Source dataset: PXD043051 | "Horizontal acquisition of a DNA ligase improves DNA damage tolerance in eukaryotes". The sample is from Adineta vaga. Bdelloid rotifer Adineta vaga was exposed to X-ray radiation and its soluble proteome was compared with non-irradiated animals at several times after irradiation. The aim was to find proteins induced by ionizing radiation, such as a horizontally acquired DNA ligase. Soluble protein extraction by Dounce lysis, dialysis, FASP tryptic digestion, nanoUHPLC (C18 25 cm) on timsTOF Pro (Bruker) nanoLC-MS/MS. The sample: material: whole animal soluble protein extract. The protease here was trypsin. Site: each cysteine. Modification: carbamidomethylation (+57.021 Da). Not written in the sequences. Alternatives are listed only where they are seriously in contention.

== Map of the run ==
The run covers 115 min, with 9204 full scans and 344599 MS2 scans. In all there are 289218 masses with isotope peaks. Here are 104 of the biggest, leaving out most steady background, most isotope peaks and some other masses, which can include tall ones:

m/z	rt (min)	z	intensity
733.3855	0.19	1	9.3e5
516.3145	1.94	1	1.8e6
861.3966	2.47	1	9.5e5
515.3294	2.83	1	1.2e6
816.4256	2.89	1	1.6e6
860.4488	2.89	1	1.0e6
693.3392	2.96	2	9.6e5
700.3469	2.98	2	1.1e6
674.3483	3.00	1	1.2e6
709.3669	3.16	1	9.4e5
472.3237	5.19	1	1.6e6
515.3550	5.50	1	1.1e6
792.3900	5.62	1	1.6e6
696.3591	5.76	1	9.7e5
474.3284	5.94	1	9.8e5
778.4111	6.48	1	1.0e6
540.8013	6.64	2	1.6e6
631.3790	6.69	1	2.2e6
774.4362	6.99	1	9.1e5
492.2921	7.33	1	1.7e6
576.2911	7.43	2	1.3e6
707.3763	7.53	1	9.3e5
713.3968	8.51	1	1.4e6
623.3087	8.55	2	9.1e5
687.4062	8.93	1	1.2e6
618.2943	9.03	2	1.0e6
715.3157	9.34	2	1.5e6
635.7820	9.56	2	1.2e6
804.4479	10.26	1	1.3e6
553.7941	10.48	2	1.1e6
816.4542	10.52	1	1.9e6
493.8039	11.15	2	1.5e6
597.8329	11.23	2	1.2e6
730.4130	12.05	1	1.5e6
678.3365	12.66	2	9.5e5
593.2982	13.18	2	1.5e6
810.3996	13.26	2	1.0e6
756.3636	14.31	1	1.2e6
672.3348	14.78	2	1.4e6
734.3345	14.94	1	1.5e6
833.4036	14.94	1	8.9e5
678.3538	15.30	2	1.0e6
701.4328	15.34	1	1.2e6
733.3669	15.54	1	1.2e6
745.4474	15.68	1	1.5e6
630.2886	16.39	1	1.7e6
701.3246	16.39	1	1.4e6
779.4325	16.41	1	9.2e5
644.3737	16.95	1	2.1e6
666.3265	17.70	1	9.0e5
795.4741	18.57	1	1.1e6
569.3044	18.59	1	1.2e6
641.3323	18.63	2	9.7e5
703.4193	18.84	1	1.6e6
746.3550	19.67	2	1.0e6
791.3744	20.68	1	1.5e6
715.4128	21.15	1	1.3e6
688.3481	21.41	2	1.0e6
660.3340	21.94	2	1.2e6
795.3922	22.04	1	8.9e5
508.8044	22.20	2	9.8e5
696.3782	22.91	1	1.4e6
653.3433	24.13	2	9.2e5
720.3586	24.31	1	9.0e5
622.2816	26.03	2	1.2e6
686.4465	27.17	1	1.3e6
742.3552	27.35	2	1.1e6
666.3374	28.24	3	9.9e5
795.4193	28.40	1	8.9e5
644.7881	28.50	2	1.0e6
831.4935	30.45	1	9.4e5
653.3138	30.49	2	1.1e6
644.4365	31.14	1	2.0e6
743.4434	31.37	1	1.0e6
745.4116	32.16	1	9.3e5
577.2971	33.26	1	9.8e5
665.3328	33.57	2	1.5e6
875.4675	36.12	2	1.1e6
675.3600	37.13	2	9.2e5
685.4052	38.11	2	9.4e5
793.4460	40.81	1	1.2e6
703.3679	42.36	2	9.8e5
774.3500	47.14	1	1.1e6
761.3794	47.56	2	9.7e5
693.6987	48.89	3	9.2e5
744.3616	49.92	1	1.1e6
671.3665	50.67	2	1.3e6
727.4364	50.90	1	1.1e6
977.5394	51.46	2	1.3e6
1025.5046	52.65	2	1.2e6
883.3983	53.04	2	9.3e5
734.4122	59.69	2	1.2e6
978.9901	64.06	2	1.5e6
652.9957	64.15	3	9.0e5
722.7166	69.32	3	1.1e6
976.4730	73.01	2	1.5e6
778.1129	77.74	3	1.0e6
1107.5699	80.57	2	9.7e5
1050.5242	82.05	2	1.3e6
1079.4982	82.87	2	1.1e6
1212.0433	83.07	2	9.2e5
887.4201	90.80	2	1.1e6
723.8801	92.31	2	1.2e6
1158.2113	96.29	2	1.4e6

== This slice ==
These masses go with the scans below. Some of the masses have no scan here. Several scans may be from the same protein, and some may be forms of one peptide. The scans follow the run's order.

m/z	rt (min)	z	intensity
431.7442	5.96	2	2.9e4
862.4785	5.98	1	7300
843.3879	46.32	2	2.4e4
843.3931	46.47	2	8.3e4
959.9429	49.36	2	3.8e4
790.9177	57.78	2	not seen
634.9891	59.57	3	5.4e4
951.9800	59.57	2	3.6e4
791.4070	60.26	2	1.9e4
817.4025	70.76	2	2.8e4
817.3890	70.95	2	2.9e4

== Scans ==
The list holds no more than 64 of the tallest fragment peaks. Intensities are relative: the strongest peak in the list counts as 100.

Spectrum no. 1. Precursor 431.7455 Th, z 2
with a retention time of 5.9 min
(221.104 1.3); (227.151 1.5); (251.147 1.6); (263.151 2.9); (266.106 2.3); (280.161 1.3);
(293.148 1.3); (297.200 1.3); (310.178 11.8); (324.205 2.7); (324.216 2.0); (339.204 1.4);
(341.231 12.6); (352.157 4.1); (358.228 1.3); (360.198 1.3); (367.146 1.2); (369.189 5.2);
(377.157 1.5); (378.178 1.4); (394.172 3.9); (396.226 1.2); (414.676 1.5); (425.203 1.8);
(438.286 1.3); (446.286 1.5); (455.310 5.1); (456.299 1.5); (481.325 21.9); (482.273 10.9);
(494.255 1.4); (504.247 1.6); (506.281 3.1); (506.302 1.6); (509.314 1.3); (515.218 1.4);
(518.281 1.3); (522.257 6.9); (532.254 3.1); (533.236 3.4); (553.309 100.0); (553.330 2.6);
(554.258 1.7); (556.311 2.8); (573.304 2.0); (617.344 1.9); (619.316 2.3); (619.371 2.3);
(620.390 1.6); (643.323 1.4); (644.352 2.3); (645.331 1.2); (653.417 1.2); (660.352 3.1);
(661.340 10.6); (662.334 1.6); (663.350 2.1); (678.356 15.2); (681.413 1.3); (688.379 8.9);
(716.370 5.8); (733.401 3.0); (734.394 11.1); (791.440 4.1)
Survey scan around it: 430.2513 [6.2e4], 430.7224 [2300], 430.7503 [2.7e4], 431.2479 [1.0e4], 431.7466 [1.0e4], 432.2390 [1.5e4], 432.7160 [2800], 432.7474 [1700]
Proposed peptide: AIRPDYK [confident, 99%]
From: Beta-ureidopropionase (EDS130_LOCUS7398, A0A815GFA0, Adineta ricciae)
Annotated peaks: 310.178 = y(2) | 425.203 = y(3) | 522.257 = y(4) | 678.356 = y(5) | 791.440 = y(6) | 396.226 = y(6)^2 | 341.231 = b(3) | 438.286 = b(4) | 553.309 = b(5) | 716.370 = b(6) | 293.148 = y(2)-17 | 504.247 = y(4)-18 | 660.352 = y(5)-18 | 661.340 = y(5)-17 | 324.205 = b(3)-17 | 688.379 = a(6) | 369.189 = internal RPD | 482.273 = internal IRPD | 532.254 = internal RPDY

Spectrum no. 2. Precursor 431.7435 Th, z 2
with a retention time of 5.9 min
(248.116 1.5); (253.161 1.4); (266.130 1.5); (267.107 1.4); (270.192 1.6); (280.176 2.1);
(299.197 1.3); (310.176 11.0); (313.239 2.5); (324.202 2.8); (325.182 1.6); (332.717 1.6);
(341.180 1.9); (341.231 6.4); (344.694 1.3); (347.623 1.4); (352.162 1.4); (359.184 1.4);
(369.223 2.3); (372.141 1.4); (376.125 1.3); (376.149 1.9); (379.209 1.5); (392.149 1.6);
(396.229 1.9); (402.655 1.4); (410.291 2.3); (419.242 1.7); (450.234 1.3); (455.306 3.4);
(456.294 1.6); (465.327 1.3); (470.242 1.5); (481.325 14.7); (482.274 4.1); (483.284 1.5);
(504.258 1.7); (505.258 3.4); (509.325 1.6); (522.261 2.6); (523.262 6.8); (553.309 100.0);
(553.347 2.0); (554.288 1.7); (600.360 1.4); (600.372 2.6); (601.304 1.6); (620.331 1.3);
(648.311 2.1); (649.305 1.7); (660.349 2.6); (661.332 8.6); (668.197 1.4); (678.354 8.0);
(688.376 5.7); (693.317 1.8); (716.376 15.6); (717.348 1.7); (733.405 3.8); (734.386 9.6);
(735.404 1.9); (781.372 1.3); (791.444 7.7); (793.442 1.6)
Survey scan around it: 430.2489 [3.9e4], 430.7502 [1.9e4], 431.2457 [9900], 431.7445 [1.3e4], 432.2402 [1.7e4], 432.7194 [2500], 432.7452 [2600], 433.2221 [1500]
Same precursor as scan 1 and at about the same time. The peaks in common include that scan's b(3), b(5), b(6), y(2), y(4), y(5), y(6) and y(6)^2.
Proposed peptide: AIRPDYK [fairly confident, 90%]
From: Beta-ureidopropionase (EDS130_LOCUS7398, A0A815GFA0, Adineta ricciae)
Annotated peaks: 310.176 = y(2) | 522.261 = y(4) | 678.354 = y(5) | 791.444 = y(6) | 396.229 = y(6)^2 | 341.231 = b(3) | 553.309 = b(5) | 716.376 = b(6) | 660.349 = y(5)-18 | 661.332 = y(5)-17 | 324.202 = b(3)-17 | 313.239 = a(3) | 688.376 = a(6) | 270.192 = internal IR | 376.149 = internal PDY | 482.274 = internal IRPD

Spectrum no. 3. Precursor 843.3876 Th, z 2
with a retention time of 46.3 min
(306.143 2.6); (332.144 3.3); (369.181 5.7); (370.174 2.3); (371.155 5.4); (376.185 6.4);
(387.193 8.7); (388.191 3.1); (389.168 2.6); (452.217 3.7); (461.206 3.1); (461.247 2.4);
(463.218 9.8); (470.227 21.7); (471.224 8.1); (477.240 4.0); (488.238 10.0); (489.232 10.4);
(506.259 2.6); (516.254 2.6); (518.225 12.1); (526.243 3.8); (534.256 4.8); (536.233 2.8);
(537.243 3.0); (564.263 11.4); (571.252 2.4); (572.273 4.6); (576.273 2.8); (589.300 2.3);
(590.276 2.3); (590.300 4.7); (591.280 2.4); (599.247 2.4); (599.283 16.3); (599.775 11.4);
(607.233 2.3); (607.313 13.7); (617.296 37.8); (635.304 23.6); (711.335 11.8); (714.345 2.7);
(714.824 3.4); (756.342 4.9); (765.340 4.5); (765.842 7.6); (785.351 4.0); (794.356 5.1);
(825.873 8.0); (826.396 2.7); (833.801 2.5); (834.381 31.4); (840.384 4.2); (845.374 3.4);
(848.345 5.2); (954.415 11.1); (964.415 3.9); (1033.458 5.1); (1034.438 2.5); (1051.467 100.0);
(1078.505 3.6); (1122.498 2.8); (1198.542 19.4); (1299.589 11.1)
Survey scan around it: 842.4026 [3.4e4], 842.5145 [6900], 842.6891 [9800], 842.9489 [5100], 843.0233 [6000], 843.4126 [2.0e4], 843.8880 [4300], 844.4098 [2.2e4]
Proposed peptide: VGTETFPNEFTSGDGK [confident, 99%]
From: Beta-ureidopropionase (EDS130_LOCUS7398, A0A815GFA0, Adineta ricciae)
Annotated peaks: 376.185 = y(4) | 463.218 = y(5) | 564.263 = y(6) | 711.335 = y(7) | 840.384 = y(8) | 954.415 = y(9) | 1051.467 = y(10) | 526.243 = y(10)^2 | 1198.542 = y(11) | 599.775 = y(11)^2 | 1299.589 = y(12) | 714.824 = y(13)^2 | 765.340 = y(14)^2 | 387.193 = b(4) | 488.238 = b(5) | 635.304 = b(6) | 1122.498 = b(10) | 1033.458 = y(10)-18 | 1034.438 = y(10)-17 | 756.342 = y(14)-18^2 | 785.351 = y(15)-17^2 | 369.181 = b(4)-18 | 470.227 = b(5)-18 | 617.296 = b(6)-18 | 714.345 = b(7)-18 | 607.313 = a(6) | 834.381 = precursor-18^2 | 332.144 = internal TET | 389.168 = internal GTET | 765.842 = y(14)^2 M+1

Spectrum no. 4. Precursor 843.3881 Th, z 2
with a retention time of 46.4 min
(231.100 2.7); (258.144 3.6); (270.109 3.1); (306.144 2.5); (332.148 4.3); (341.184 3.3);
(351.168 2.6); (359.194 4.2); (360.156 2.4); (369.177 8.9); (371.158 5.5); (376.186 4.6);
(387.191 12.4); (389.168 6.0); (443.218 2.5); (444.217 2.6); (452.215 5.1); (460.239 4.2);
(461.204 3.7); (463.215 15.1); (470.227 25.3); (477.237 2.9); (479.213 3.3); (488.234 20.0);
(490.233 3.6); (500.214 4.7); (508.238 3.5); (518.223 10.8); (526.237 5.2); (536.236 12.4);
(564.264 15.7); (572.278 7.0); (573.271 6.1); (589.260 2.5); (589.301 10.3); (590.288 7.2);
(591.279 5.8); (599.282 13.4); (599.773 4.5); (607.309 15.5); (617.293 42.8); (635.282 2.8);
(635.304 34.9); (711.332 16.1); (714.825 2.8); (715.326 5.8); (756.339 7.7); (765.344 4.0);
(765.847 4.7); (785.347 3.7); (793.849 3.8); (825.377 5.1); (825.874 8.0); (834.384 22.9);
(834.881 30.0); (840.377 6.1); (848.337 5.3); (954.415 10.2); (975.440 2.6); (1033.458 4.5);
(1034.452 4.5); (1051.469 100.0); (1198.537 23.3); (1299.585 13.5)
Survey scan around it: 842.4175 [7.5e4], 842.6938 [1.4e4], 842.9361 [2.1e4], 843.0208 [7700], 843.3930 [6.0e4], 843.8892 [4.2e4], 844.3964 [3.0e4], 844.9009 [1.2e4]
Same precursor as scan 3 and at about the same time. Shared peaks include scan 3's y(9), y(10), y(10)^2, y(11), y(11)^2, y(12), y(13)^2 and y(14)^2.
Proposed peptide: VGTETFPNEFTSGDGK [confident, 99%]
From: Beta-ureidopropionase (EDS130_LOCUS7398, A0A815GFA0, Adineta ricciae)
Annotated peaks: 376.186 = y(4) | 463.215 = y(5) | 564.264 = y(6) | 711.332 = y(7) | 840.377 = y(8) | 954.415 = y(9) | 1051.469 = y(10) | 526.237 = y(10)^2 | 1198.537 = y(11) | 599.773 = y(11)^2 | 1299.585 = y(12) | 714.825 = y(13)^2 | 765.344 = y(14)^2 | 793.849 = y(15)^2 | 258.144 = b(3) | 387.191 = b(4) | 488.234 = b(5) | 635.304 = b(6) | 975.440 = b(9) | 1033.458 = y(10)-18 | 1034.452 = y(10)-17 | 756.339 = y(14)-18^2 | 785.347 = y(15)-17^2 | 369.177 = b(4)-18 | 470.227 = b(5)-18 | 617.293 = b(6)-18 | 359.194 = a(4) | 460.239 = a(5) | 607.309 = a(6) | 834.384 = precursor-18^2 | 834.881 = precursor-17^2 | 231.100 = internal TE | 332.148 = internal TET | 389.168 = internal GTET | 479.213 = internal TETF | 589.260 = internal PNEFT | 765.847 = y(14)^2 M+1

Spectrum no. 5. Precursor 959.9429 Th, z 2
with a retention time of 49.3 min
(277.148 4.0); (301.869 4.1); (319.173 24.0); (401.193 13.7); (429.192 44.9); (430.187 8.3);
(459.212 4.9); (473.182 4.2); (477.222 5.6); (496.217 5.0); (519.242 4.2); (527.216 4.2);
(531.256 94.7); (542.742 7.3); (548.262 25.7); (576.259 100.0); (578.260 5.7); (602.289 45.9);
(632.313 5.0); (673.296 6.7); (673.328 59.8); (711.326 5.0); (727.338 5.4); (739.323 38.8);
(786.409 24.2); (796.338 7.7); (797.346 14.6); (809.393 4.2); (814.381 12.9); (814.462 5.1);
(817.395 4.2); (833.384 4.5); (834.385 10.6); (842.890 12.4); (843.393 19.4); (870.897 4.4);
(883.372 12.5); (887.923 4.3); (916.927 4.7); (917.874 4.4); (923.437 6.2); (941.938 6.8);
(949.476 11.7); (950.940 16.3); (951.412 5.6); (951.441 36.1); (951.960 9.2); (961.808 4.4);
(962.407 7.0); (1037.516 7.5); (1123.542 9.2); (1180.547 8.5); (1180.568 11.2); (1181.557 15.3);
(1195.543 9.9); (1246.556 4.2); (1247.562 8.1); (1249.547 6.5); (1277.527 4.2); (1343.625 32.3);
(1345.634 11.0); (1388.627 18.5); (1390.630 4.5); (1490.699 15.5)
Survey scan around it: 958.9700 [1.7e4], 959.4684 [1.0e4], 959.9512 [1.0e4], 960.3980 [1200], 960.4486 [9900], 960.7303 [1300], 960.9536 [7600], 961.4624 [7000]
Proposed peptide: SFGHFYGSSYIAAPDGSR [confident, 99%]
From: Beta-ureidopropionase (EDS130_LOCUS7398, A0A815GFA0, Adineta ricciae)
Annotated peaks: 319.173 = y(3) | 531.256 = y(5) | 602.289 = y(6) | 673.328 = y(7) | 786.409 = y(8) | 949.476 = y(9) | 1123.542 = y(11) | 1180.568 = y(12) | 1343.625 = y(13) | 1490.699 = y(14) | 814.381 = y(15)^2 | 842.890 = y(16)^2 | 429.192 = b(4) | 576.259 = b(5) | 739.323 = b(6) | 796.338 = b(7) | 883.372 = b(8) | 1246.556 = b(11) | 1388.627 = b(13) | 834.385 = y(16)-17^2 | 401.193 = a(4) | 548.262 = a(5) | 711.326 = a(6) | 950.940 = precursor-18^2 | 843.393 = y(16)^2 M+1 | 951.441 = precursor-18^2 M+1

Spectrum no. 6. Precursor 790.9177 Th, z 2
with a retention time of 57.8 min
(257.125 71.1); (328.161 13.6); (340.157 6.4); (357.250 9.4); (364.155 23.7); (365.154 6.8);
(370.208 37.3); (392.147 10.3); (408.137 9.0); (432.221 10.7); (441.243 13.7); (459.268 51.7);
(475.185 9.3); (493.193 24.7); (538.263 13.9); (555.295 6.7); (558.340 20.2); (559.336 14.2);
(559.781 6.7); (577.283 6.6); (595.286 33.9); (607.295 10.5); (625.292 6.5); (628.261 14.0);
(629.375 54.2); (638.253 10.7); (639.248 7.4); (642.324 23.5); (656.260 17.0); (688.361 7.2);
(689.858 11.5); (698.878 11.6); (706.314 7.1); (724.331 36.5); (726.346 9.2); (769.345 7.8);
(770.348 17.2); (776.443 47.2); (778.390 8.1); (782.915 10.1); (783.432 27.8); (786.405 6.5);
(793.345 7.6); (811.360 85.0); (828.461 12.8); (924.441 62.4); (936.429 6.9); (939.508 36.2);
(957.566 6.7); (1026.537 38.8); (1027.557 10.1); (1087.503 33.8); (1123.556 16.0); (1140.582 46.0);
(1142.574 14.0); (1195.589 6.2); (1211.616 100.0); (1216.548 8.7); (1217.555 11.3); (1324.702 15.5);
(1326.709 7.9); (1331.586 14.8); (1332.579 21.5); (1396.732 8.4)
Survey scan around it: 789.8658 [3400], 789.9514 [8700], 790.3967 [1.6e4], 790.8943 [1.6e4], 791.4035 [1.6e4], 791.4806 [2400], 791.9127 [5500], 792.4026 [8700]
Proposed peptide: NAAIANSYFAVGINR [confident, 99%]
From: Beta-ureidopropionase (EDS130_LOCUS7398, A0A815GFA0, Adineta ricciae)
Annotated peaks: 459.268 = y(4) | 558.340 = y(5) | 629.375 = y(6) | 776.443 = y(7) | 939.508 = y(8) | 1026.537 = y(9) | 1140.582 = y(10) | 1211.616 = y(11) | 1324.702 = y(12) | 257.125 = b(3) | 370.208 = b(4) | 441.243 = b(5) | 555.295 = b(6) | 642.324 = b(7) | 1123.556 = y(10)-17 | 689.858 = y(13)-17^2 | 538.263 = b(6)-17 | 625.292 = b(7)-17

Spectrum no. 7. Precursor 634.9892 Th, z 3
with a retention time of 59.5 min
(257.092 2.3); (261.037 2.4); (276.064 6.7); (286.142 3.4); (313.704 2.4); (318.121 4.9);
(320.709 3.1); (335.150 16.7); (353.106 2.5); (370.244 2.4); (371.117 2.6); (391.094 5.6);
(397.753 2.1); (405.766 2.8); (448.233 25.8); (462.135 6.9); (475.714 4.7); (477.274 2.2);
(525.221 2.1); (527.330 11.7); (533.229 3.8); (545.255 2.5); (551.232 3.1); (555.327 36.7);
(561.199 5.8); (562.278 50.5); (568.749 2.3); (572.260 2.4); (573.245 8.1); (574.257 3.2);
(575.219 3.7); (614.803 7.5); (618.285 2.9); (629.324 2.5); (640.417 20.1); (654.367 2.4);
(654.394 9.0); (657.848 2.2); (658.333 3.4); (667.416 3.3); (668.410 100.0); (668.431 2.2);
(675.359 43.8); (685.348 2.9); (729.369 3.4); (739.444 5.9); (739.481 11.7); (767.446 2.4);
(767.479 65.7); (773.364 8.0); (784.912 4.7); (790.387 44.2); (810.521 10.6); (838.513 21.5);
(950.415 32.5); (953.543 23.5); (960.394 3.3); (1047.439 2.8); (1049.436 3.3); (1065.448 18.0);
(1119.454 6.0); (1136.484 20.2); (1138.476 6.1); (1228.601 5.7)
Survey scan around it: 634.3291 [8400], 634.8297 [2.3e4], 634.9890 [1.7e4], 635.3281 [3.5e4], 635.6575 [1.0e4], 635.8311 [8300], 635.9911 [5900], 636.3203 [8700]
Proposed peptide: IRDGLLVGECDLNLCR [confident, 99%]
From: Beta-ureidopropionase (EDS130_LOCUS7398, A0A815GFA0, Adineta ricciae)
Annotated peaks: 335.150 = y(2) | 448.233 = y(3) | 562.278 = y(4) | 675.359 = y(5) | 790.387 = y(6) | 950.415 = y(7) | 475.714 = y(7)^2 | 1136.484 = y(9) | 568.749 = y(9)^2 | 618.285 = y(10)^2 | 555.327 = b(5) | 668.410 = b(6) | 767.479 = b(7) | 953.543 = b(9) | 477.274 = b(9)^2 | 1228.601 = b(11) | 614.803 = b(11)^2 | 784.912 = b(14)^2 | 318.121 = y(2)-17 | 545.255 = y(4)-17 | 658.333 = y(5)-17 | 773.364 = y(6)-17 | 1119.454 = y(9)-17 | 527.330 = a(5) | 640.417 = a(6) | 739.481 = a(7) | 276.064 = internal CD | 286.142 = internal DGL

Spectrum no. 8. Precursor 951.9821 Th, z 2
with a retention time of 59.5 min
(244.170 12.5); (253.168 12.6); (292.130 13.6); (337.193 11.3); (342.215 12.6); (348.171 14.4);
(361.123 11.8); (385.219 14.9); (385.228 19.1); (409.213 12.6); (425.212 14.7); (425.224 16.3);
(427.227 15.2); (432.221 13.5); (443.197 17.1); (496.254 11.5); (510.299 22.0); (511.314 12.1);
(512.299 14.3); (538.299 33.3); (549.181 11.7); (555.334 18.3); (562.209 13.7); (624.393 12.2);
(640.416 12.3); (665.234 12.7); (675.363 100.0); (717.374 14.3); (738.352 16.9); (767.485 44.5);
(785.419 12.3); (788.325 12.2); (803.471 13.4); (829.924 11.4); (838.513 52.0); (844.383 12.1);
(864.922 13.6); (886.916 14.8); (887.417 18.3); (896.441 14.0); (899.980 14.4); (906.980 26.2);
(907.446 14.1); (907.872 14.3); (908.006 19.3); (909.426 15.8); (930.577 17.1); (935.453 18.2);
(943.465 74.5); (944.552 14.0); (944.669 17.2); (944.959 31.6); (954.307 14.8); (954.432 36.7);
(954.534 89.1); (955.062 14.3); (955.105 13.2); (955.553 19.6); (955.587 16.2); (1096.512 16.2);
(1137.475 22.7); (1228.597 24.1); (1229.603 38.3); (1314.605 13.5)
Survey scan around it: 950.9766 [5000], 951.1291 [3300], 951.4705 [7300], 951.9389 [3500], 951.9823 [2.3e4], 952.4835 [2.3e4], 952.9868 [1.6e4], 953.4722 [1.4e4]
The same neutral mass as scan 7, at another charge and at about the same time. Shared peaks include scan 7's b(5), b(7), b(11) and y(5).
Proposed peptide: IRDGLLVGECDLNLCR [fairly confident, 90%]
From: Beta-ureidopropionase (EDS130_LOCUS7398, A0A815GFA0, Adineta ricciae)
Annotated peaks: 675.363 = y(5) | 385.219 = b(3) | 555.334 = b(5) | 767.485 = b(7) | 1228.597 = b(11) | 864.922 = b(15)^2 | 886.916 = y(15)-17^2 | 253.168 = b(2)-17 | 425.212 = b(4)-17 | 538.299 = b(5)-17 | 943.465 = precursor-17^2 | 887.417 = y(15)-17^2 M+1

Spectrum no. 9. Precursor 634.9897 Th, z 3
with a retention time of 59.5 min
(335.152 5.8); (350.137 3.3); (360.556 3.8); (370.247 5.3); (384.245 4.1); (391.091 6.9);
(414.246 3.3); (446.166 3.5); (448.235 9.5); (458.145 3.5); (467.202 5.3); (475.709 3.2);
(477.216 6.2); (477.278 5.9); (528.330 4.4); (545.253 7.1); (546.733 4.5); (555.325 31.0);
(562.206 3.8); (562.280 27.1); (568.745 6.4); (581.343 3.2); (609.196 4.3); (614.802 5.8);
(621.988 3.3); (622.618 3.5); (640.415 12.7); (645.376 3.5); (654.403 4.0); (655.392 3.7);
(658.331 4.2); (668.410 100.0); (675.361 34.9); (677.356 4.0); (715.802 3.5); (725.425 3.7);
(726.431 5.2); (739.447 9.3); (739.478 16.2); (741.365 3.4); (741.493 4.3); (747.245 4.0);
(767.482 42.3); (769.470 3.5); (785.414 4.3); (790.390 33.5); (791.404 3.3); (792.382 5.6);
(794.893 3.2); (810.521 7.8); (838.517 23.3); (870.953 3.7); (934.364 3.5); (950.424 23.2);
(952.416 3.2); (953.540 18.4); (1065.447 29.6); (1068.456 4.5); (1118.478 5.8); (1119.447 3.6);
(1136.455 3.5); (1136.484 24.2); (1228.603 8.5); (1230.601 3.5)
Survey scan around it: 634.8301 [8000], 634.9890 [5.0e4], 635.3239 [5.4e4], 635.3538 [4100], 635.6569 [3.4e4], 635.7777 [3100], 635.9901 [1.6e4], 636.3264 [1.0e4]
The same precursor as scan 7 and at about the same time. The peaks in common include scan 7's y(3), y(4), y(5), y(6), y(7), y(7)^2, y(9) and y(9)^2.
Proposed peptide: IRDGLLVGECDLNLCR [confident, 99%]
From: Beta-ureidopropionase (EDS130_LOCUS7398, A0A815GFA0, Adineta ricciae)
Annotated peaks: 335.152 = y(2) | 448.235 = y(3) | 562.280 = y(4) | 675.361 = y(5) | 790.390 = y(6) | 950.424 = y(7) | 475.709 = y(7)^2 | 1136.484 = y(9) | 568.745 = y(9)^2 | 555.325 = b(5) | 668.410 = b(6) | 767.482 = b(7) | 384.245 = b(7)^2 | 953.540 = b(9) | 477.278 = b(9)^2 | 1228.603 = b(11) | 614.802 = b(11)^2 | 545.253 = y(4)-17 | 658.331 = y(5)-17 | 467.202 = y(7)-17^2 | 1118.478 = y(9)-18 | 1119.447 = y(9)-17 | 640.415 = a(6)

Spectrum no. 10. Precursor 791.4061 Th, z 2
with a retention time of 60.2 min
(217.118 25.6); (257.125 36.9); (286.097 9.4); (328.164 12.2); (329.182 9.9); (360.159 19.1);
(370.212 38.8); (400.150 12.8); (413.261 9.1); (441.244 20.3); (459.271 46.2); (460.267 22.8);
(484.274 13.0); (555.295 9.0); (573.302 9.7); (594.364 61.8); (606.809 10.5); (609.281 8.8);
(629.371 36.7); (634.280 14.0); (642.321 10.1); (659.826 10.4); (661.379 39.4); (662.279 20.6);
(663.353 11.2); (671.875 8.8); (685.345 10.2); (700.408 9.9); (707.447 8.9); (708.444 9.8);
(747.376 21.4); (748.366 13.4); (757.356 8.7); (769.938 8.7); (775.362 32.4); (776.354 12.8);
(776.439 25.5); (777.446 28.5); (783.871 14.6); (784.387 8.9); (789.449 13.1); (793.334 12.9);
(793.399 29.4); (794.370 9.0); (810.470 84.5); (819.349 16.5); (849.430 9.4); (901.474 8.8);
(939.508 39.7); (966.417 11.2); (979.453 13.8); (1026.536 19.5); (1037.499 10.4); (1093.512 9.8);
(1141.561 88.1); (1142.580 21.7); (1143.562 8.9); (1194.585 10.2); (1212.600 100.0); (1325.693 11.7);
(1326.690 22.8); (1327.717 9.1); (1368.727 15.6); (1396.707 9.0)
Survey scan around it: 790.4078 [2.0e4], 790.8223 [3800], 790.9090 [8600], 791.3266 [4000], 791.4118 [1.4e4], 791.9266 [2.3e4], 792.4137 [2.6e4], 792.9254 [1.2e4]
Against scan 6, the neutral mass is about 0.98 Da heavier. Shared peaks include that scan's b(3), b(4), b(5), y(4), y(6), y(7), y(8) and y(9). Moved by the same mass: that scan's y(10) to 1141.561, y(11) to 1212.600, y(12) to 1325.693.
Proposed peptide: NAAIAN(deam)SYFAVGINR [confident, 99%]
From: Beta-ureidopropionase (EDS130_LOCUS7398, A0A815GFA0, Adineta ricciae)
Annotated peaks: 459.271 = y(4) | 629.371 = y(6) | 776.439 = y(7) | 939.508 = y(8) | 1026.536 = y(9) | 1141.561 = y(10) | 1212.600 = y(11) | 606.809 = y(11)^2 | 1325.693 = y(12) | 663.353 = y(12)^2 | 1396.707 = y(13) | 257.125 = b(3) | 370.212 = b(4) | 441.244 = b(5) | 1194.585 = y(11)-18

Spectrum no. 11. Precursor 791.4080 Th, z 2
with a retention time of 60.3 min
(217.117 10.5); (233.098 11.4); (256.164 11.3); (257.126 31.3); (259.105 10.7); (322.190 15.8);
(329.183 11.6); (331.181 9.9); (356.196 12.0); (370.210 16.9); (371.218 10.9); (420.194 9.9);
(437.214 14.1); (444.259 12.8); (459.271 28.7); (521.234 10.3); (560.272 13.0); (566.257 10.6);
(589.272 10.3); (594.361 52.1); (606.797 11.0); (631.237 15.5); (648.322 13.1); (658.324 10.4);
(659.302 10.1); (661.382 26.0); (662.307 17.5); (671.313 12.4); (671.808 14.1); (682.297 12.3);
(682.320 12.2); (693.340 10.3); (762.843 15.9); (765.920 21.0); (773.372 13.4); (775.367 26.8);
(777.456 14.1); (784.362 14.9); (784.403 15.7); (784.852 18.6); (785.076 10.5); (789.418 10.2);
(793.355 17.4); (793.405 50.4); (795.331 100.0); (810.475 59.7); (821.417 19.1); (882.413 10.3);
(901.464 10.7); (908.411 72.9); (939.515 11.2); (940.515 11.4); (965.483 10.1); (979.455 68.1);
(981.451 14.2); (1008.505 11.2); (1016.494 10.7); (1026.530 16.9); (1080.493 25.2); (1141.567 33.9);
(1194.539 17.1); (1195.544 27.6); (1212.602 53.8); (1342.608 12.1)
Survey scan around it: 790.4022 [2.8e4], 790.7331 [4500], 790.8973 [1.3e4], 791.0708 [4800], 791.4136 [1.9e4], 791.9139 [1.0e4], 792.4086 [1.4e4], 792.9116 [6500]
Same precursor as scan 10 and at about the same time. The peaks in common include that scan's b(3), b(4), y(4), y(8), y(9), y(10), y(11) and y(11)^2.
Proposed peptide: NAAIAN(deam)SYFAVGINR [leaning, 75%]
From: Beta-ureidopropionase (EDS130_LOCUS7398, A0A815GFA0, Adineta ricciae), if the peptide is right
Annotated peaks: 459.271 = y(4) | 939.515 = y(8) | 1026.530 = y(9) | 1141.567 = y(10) | 1212.602 = y(11) | 606.797 = y(11)^2 | 257.126 = b(3) | 370.210 = b(4) | 940.515 = y(8) M+1

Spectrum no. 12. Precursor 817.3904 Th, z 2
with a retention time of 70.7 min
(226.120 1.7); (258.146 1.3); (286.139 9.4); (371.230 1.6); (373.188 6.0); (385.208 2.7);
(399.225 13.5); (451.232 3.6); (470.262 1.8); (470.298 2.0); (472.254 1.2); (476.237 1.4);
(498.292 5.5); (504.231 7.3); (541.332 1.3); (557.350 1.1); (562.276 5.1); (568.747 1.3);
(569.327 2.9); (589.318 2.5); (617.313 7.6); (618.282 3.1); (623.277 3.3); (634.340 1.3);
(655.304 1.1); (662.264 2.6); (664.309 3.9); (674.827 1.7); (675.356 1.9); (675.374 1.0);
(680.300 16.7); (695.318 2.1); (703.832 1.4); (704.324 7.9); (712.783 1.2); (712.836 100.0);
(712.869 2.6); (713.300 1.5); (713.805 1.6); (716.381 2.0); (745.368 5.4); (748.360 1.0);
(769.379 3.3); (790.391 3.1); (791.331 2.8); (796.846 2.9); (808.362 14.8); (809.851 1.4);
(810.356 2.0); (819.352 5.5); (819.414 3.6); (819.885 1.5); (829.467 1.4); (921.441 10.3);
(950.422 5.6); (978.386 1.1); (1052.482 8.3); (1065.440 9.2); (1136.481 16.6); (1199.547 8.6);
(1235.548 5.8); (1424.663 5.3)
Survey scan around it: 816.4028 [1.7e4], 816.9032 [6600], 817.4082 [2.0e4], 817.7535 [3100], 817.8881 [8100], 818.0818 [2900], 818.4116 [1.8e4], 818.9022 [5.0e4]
Relative to scan 7, this peptide measures about 269.18 Da lighter. The peaks in common include scan 7's y(4), y(5), y(6), y(7), y(9), y(9)^2 and y(10)^2. Moved by the same mass: scan 7's b(5) to 286.139 (b(3) here), b(6) to 399.225 (b(4) here), b(7) to 498.292 (b(5) here).
Proposed peptide: DGLLVGECDLNLCR [confident, 99%]
From: Beta-ureidopropionase (EDS130_LOCUS7398, A0A815GFA0, Adineta ricciae)
Annotated peaks: 562.276 = y(4) | 675.356 = y(5) | 790.391 = y(6) | 950.422 = y(7) | 1136.481 = y(9) | 568.747 = y(9)^2 | 1235.548 = y(10) | 618.282 = y(10)^2 | 674.827 = y(11)^2 | 286.139 = b(3) | 399.225 = b(4) | 498.292 = b(5) | 258.146 = a(3) | 371.230 = a(4) | 470.298 = a(5)

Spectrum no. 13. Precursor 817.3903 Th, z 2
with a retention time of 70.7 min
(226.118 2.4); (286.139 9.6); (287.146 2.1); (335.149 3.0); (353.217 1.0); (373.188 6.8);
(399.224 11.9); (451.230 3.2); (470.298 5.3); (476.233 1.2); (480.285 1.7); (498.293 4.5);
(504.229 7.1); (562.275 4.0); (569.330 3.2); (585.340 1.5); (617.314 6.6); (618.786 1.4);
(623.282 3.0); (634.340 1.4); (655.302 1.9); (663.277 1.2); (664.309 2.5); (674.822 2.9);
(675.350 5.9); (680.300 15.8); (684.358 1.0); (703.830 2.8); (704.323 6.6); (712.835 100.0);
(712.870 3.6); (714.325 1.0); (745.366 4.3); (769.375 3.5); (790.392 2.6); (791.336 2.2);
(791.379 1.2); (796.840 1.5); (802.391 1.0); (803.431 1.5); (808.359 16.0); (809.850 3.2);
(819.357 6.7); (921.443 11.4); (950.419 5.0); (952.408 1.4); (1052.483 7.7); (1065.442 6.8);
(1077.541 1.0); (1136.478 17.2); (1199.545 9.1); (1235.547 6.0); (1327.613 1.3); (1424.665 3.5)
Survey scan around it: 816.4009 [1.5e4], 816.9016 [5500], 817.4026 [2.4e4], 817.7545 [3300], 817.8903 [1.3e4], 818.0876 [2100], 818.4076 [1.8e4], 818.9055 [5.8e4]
Same precursor as scan 12 and at about the same time. The peaks in common include that scan's b(5), y(4), y(5), y(6), y(7), y(9), y(10) and y(11)^2.
Proposed peptide: DGLLVGECDLNLCR [confident, 99%]
From: Beta-ureidopropionase (EDS130_LOCUS7398, A0A815GFA0, Adineta ricciae)
Annotated peaks: 335.149 = y(2) | 562.275 = y(4) | 675.350 = y(5) | 790.392 = y(6) | 950.419 = y(7) | 1136.478 = y(9) | 1235.547 = y(10) | 674.822 = y(11)^2 | 286.139 = b(3) | 399.224 = b(4) | 498.293 = b(5) | 684.358 = b(7) | 480.285 = b(5)-18 | 470.298 = a(5)

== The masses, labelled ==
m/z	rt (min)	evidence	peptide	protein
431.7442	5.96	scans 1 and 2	AIRPDYK	Beta-ureidopropionase (A0A815GFA0)
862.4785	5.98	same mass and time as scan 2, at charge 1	AIRPDYK	Beta-ureidopropionase (A0A815GFA0)
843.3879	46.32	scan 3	VGTETFPNEFTSGDGK	Beta-ureidopropionase (A0A815GFA0)
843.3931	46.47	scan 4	VGTETFPNEFTSGDGK	Beta-ureidopropionase (A0A815GFA0)
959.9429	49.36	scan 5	SFGHFYGSSYIAAPDGSR	Beta-ureidopropionase (A0A815GFA0)
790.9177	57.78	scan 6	NAAIANSYFAVGINR	Beta-ureidopropionase (A0A815GFA0)
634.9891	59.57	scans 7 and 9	IRDGLLVGECDLNLCR	Beta-ureidopropionase (A0A815GFA0)
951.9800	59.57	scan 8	IRDGLLVGECDLNLCR	Beta-ureidopropionase (A0A815GFA0)
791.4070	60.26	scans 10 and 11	NAAIAN(deam)SYFAVGINR	Beta-ureidopropionase (A0A815GFA0)
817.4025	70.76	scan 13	DGLLVGECDLNLCR	Beta-ureidopropionase (A0A815GFA0)
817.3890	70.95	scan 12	DGLLVGECDLNLCR	Beta-ureidopropionase (A0A815GFA0)

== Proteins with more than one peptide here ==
- Scans 1, 2, 3, 4, 5, 6, 7, 8, 9, 10, 12 and 13: 6 peptides of Beta-ureidopropionase (EDS130_LOCUS7398, A0A815GFA0, Adineta ricciae). These scans cover residues 278-308, 313-330, 337-352 and 376-382 of its 394 residues. Scan 11 may belong here too.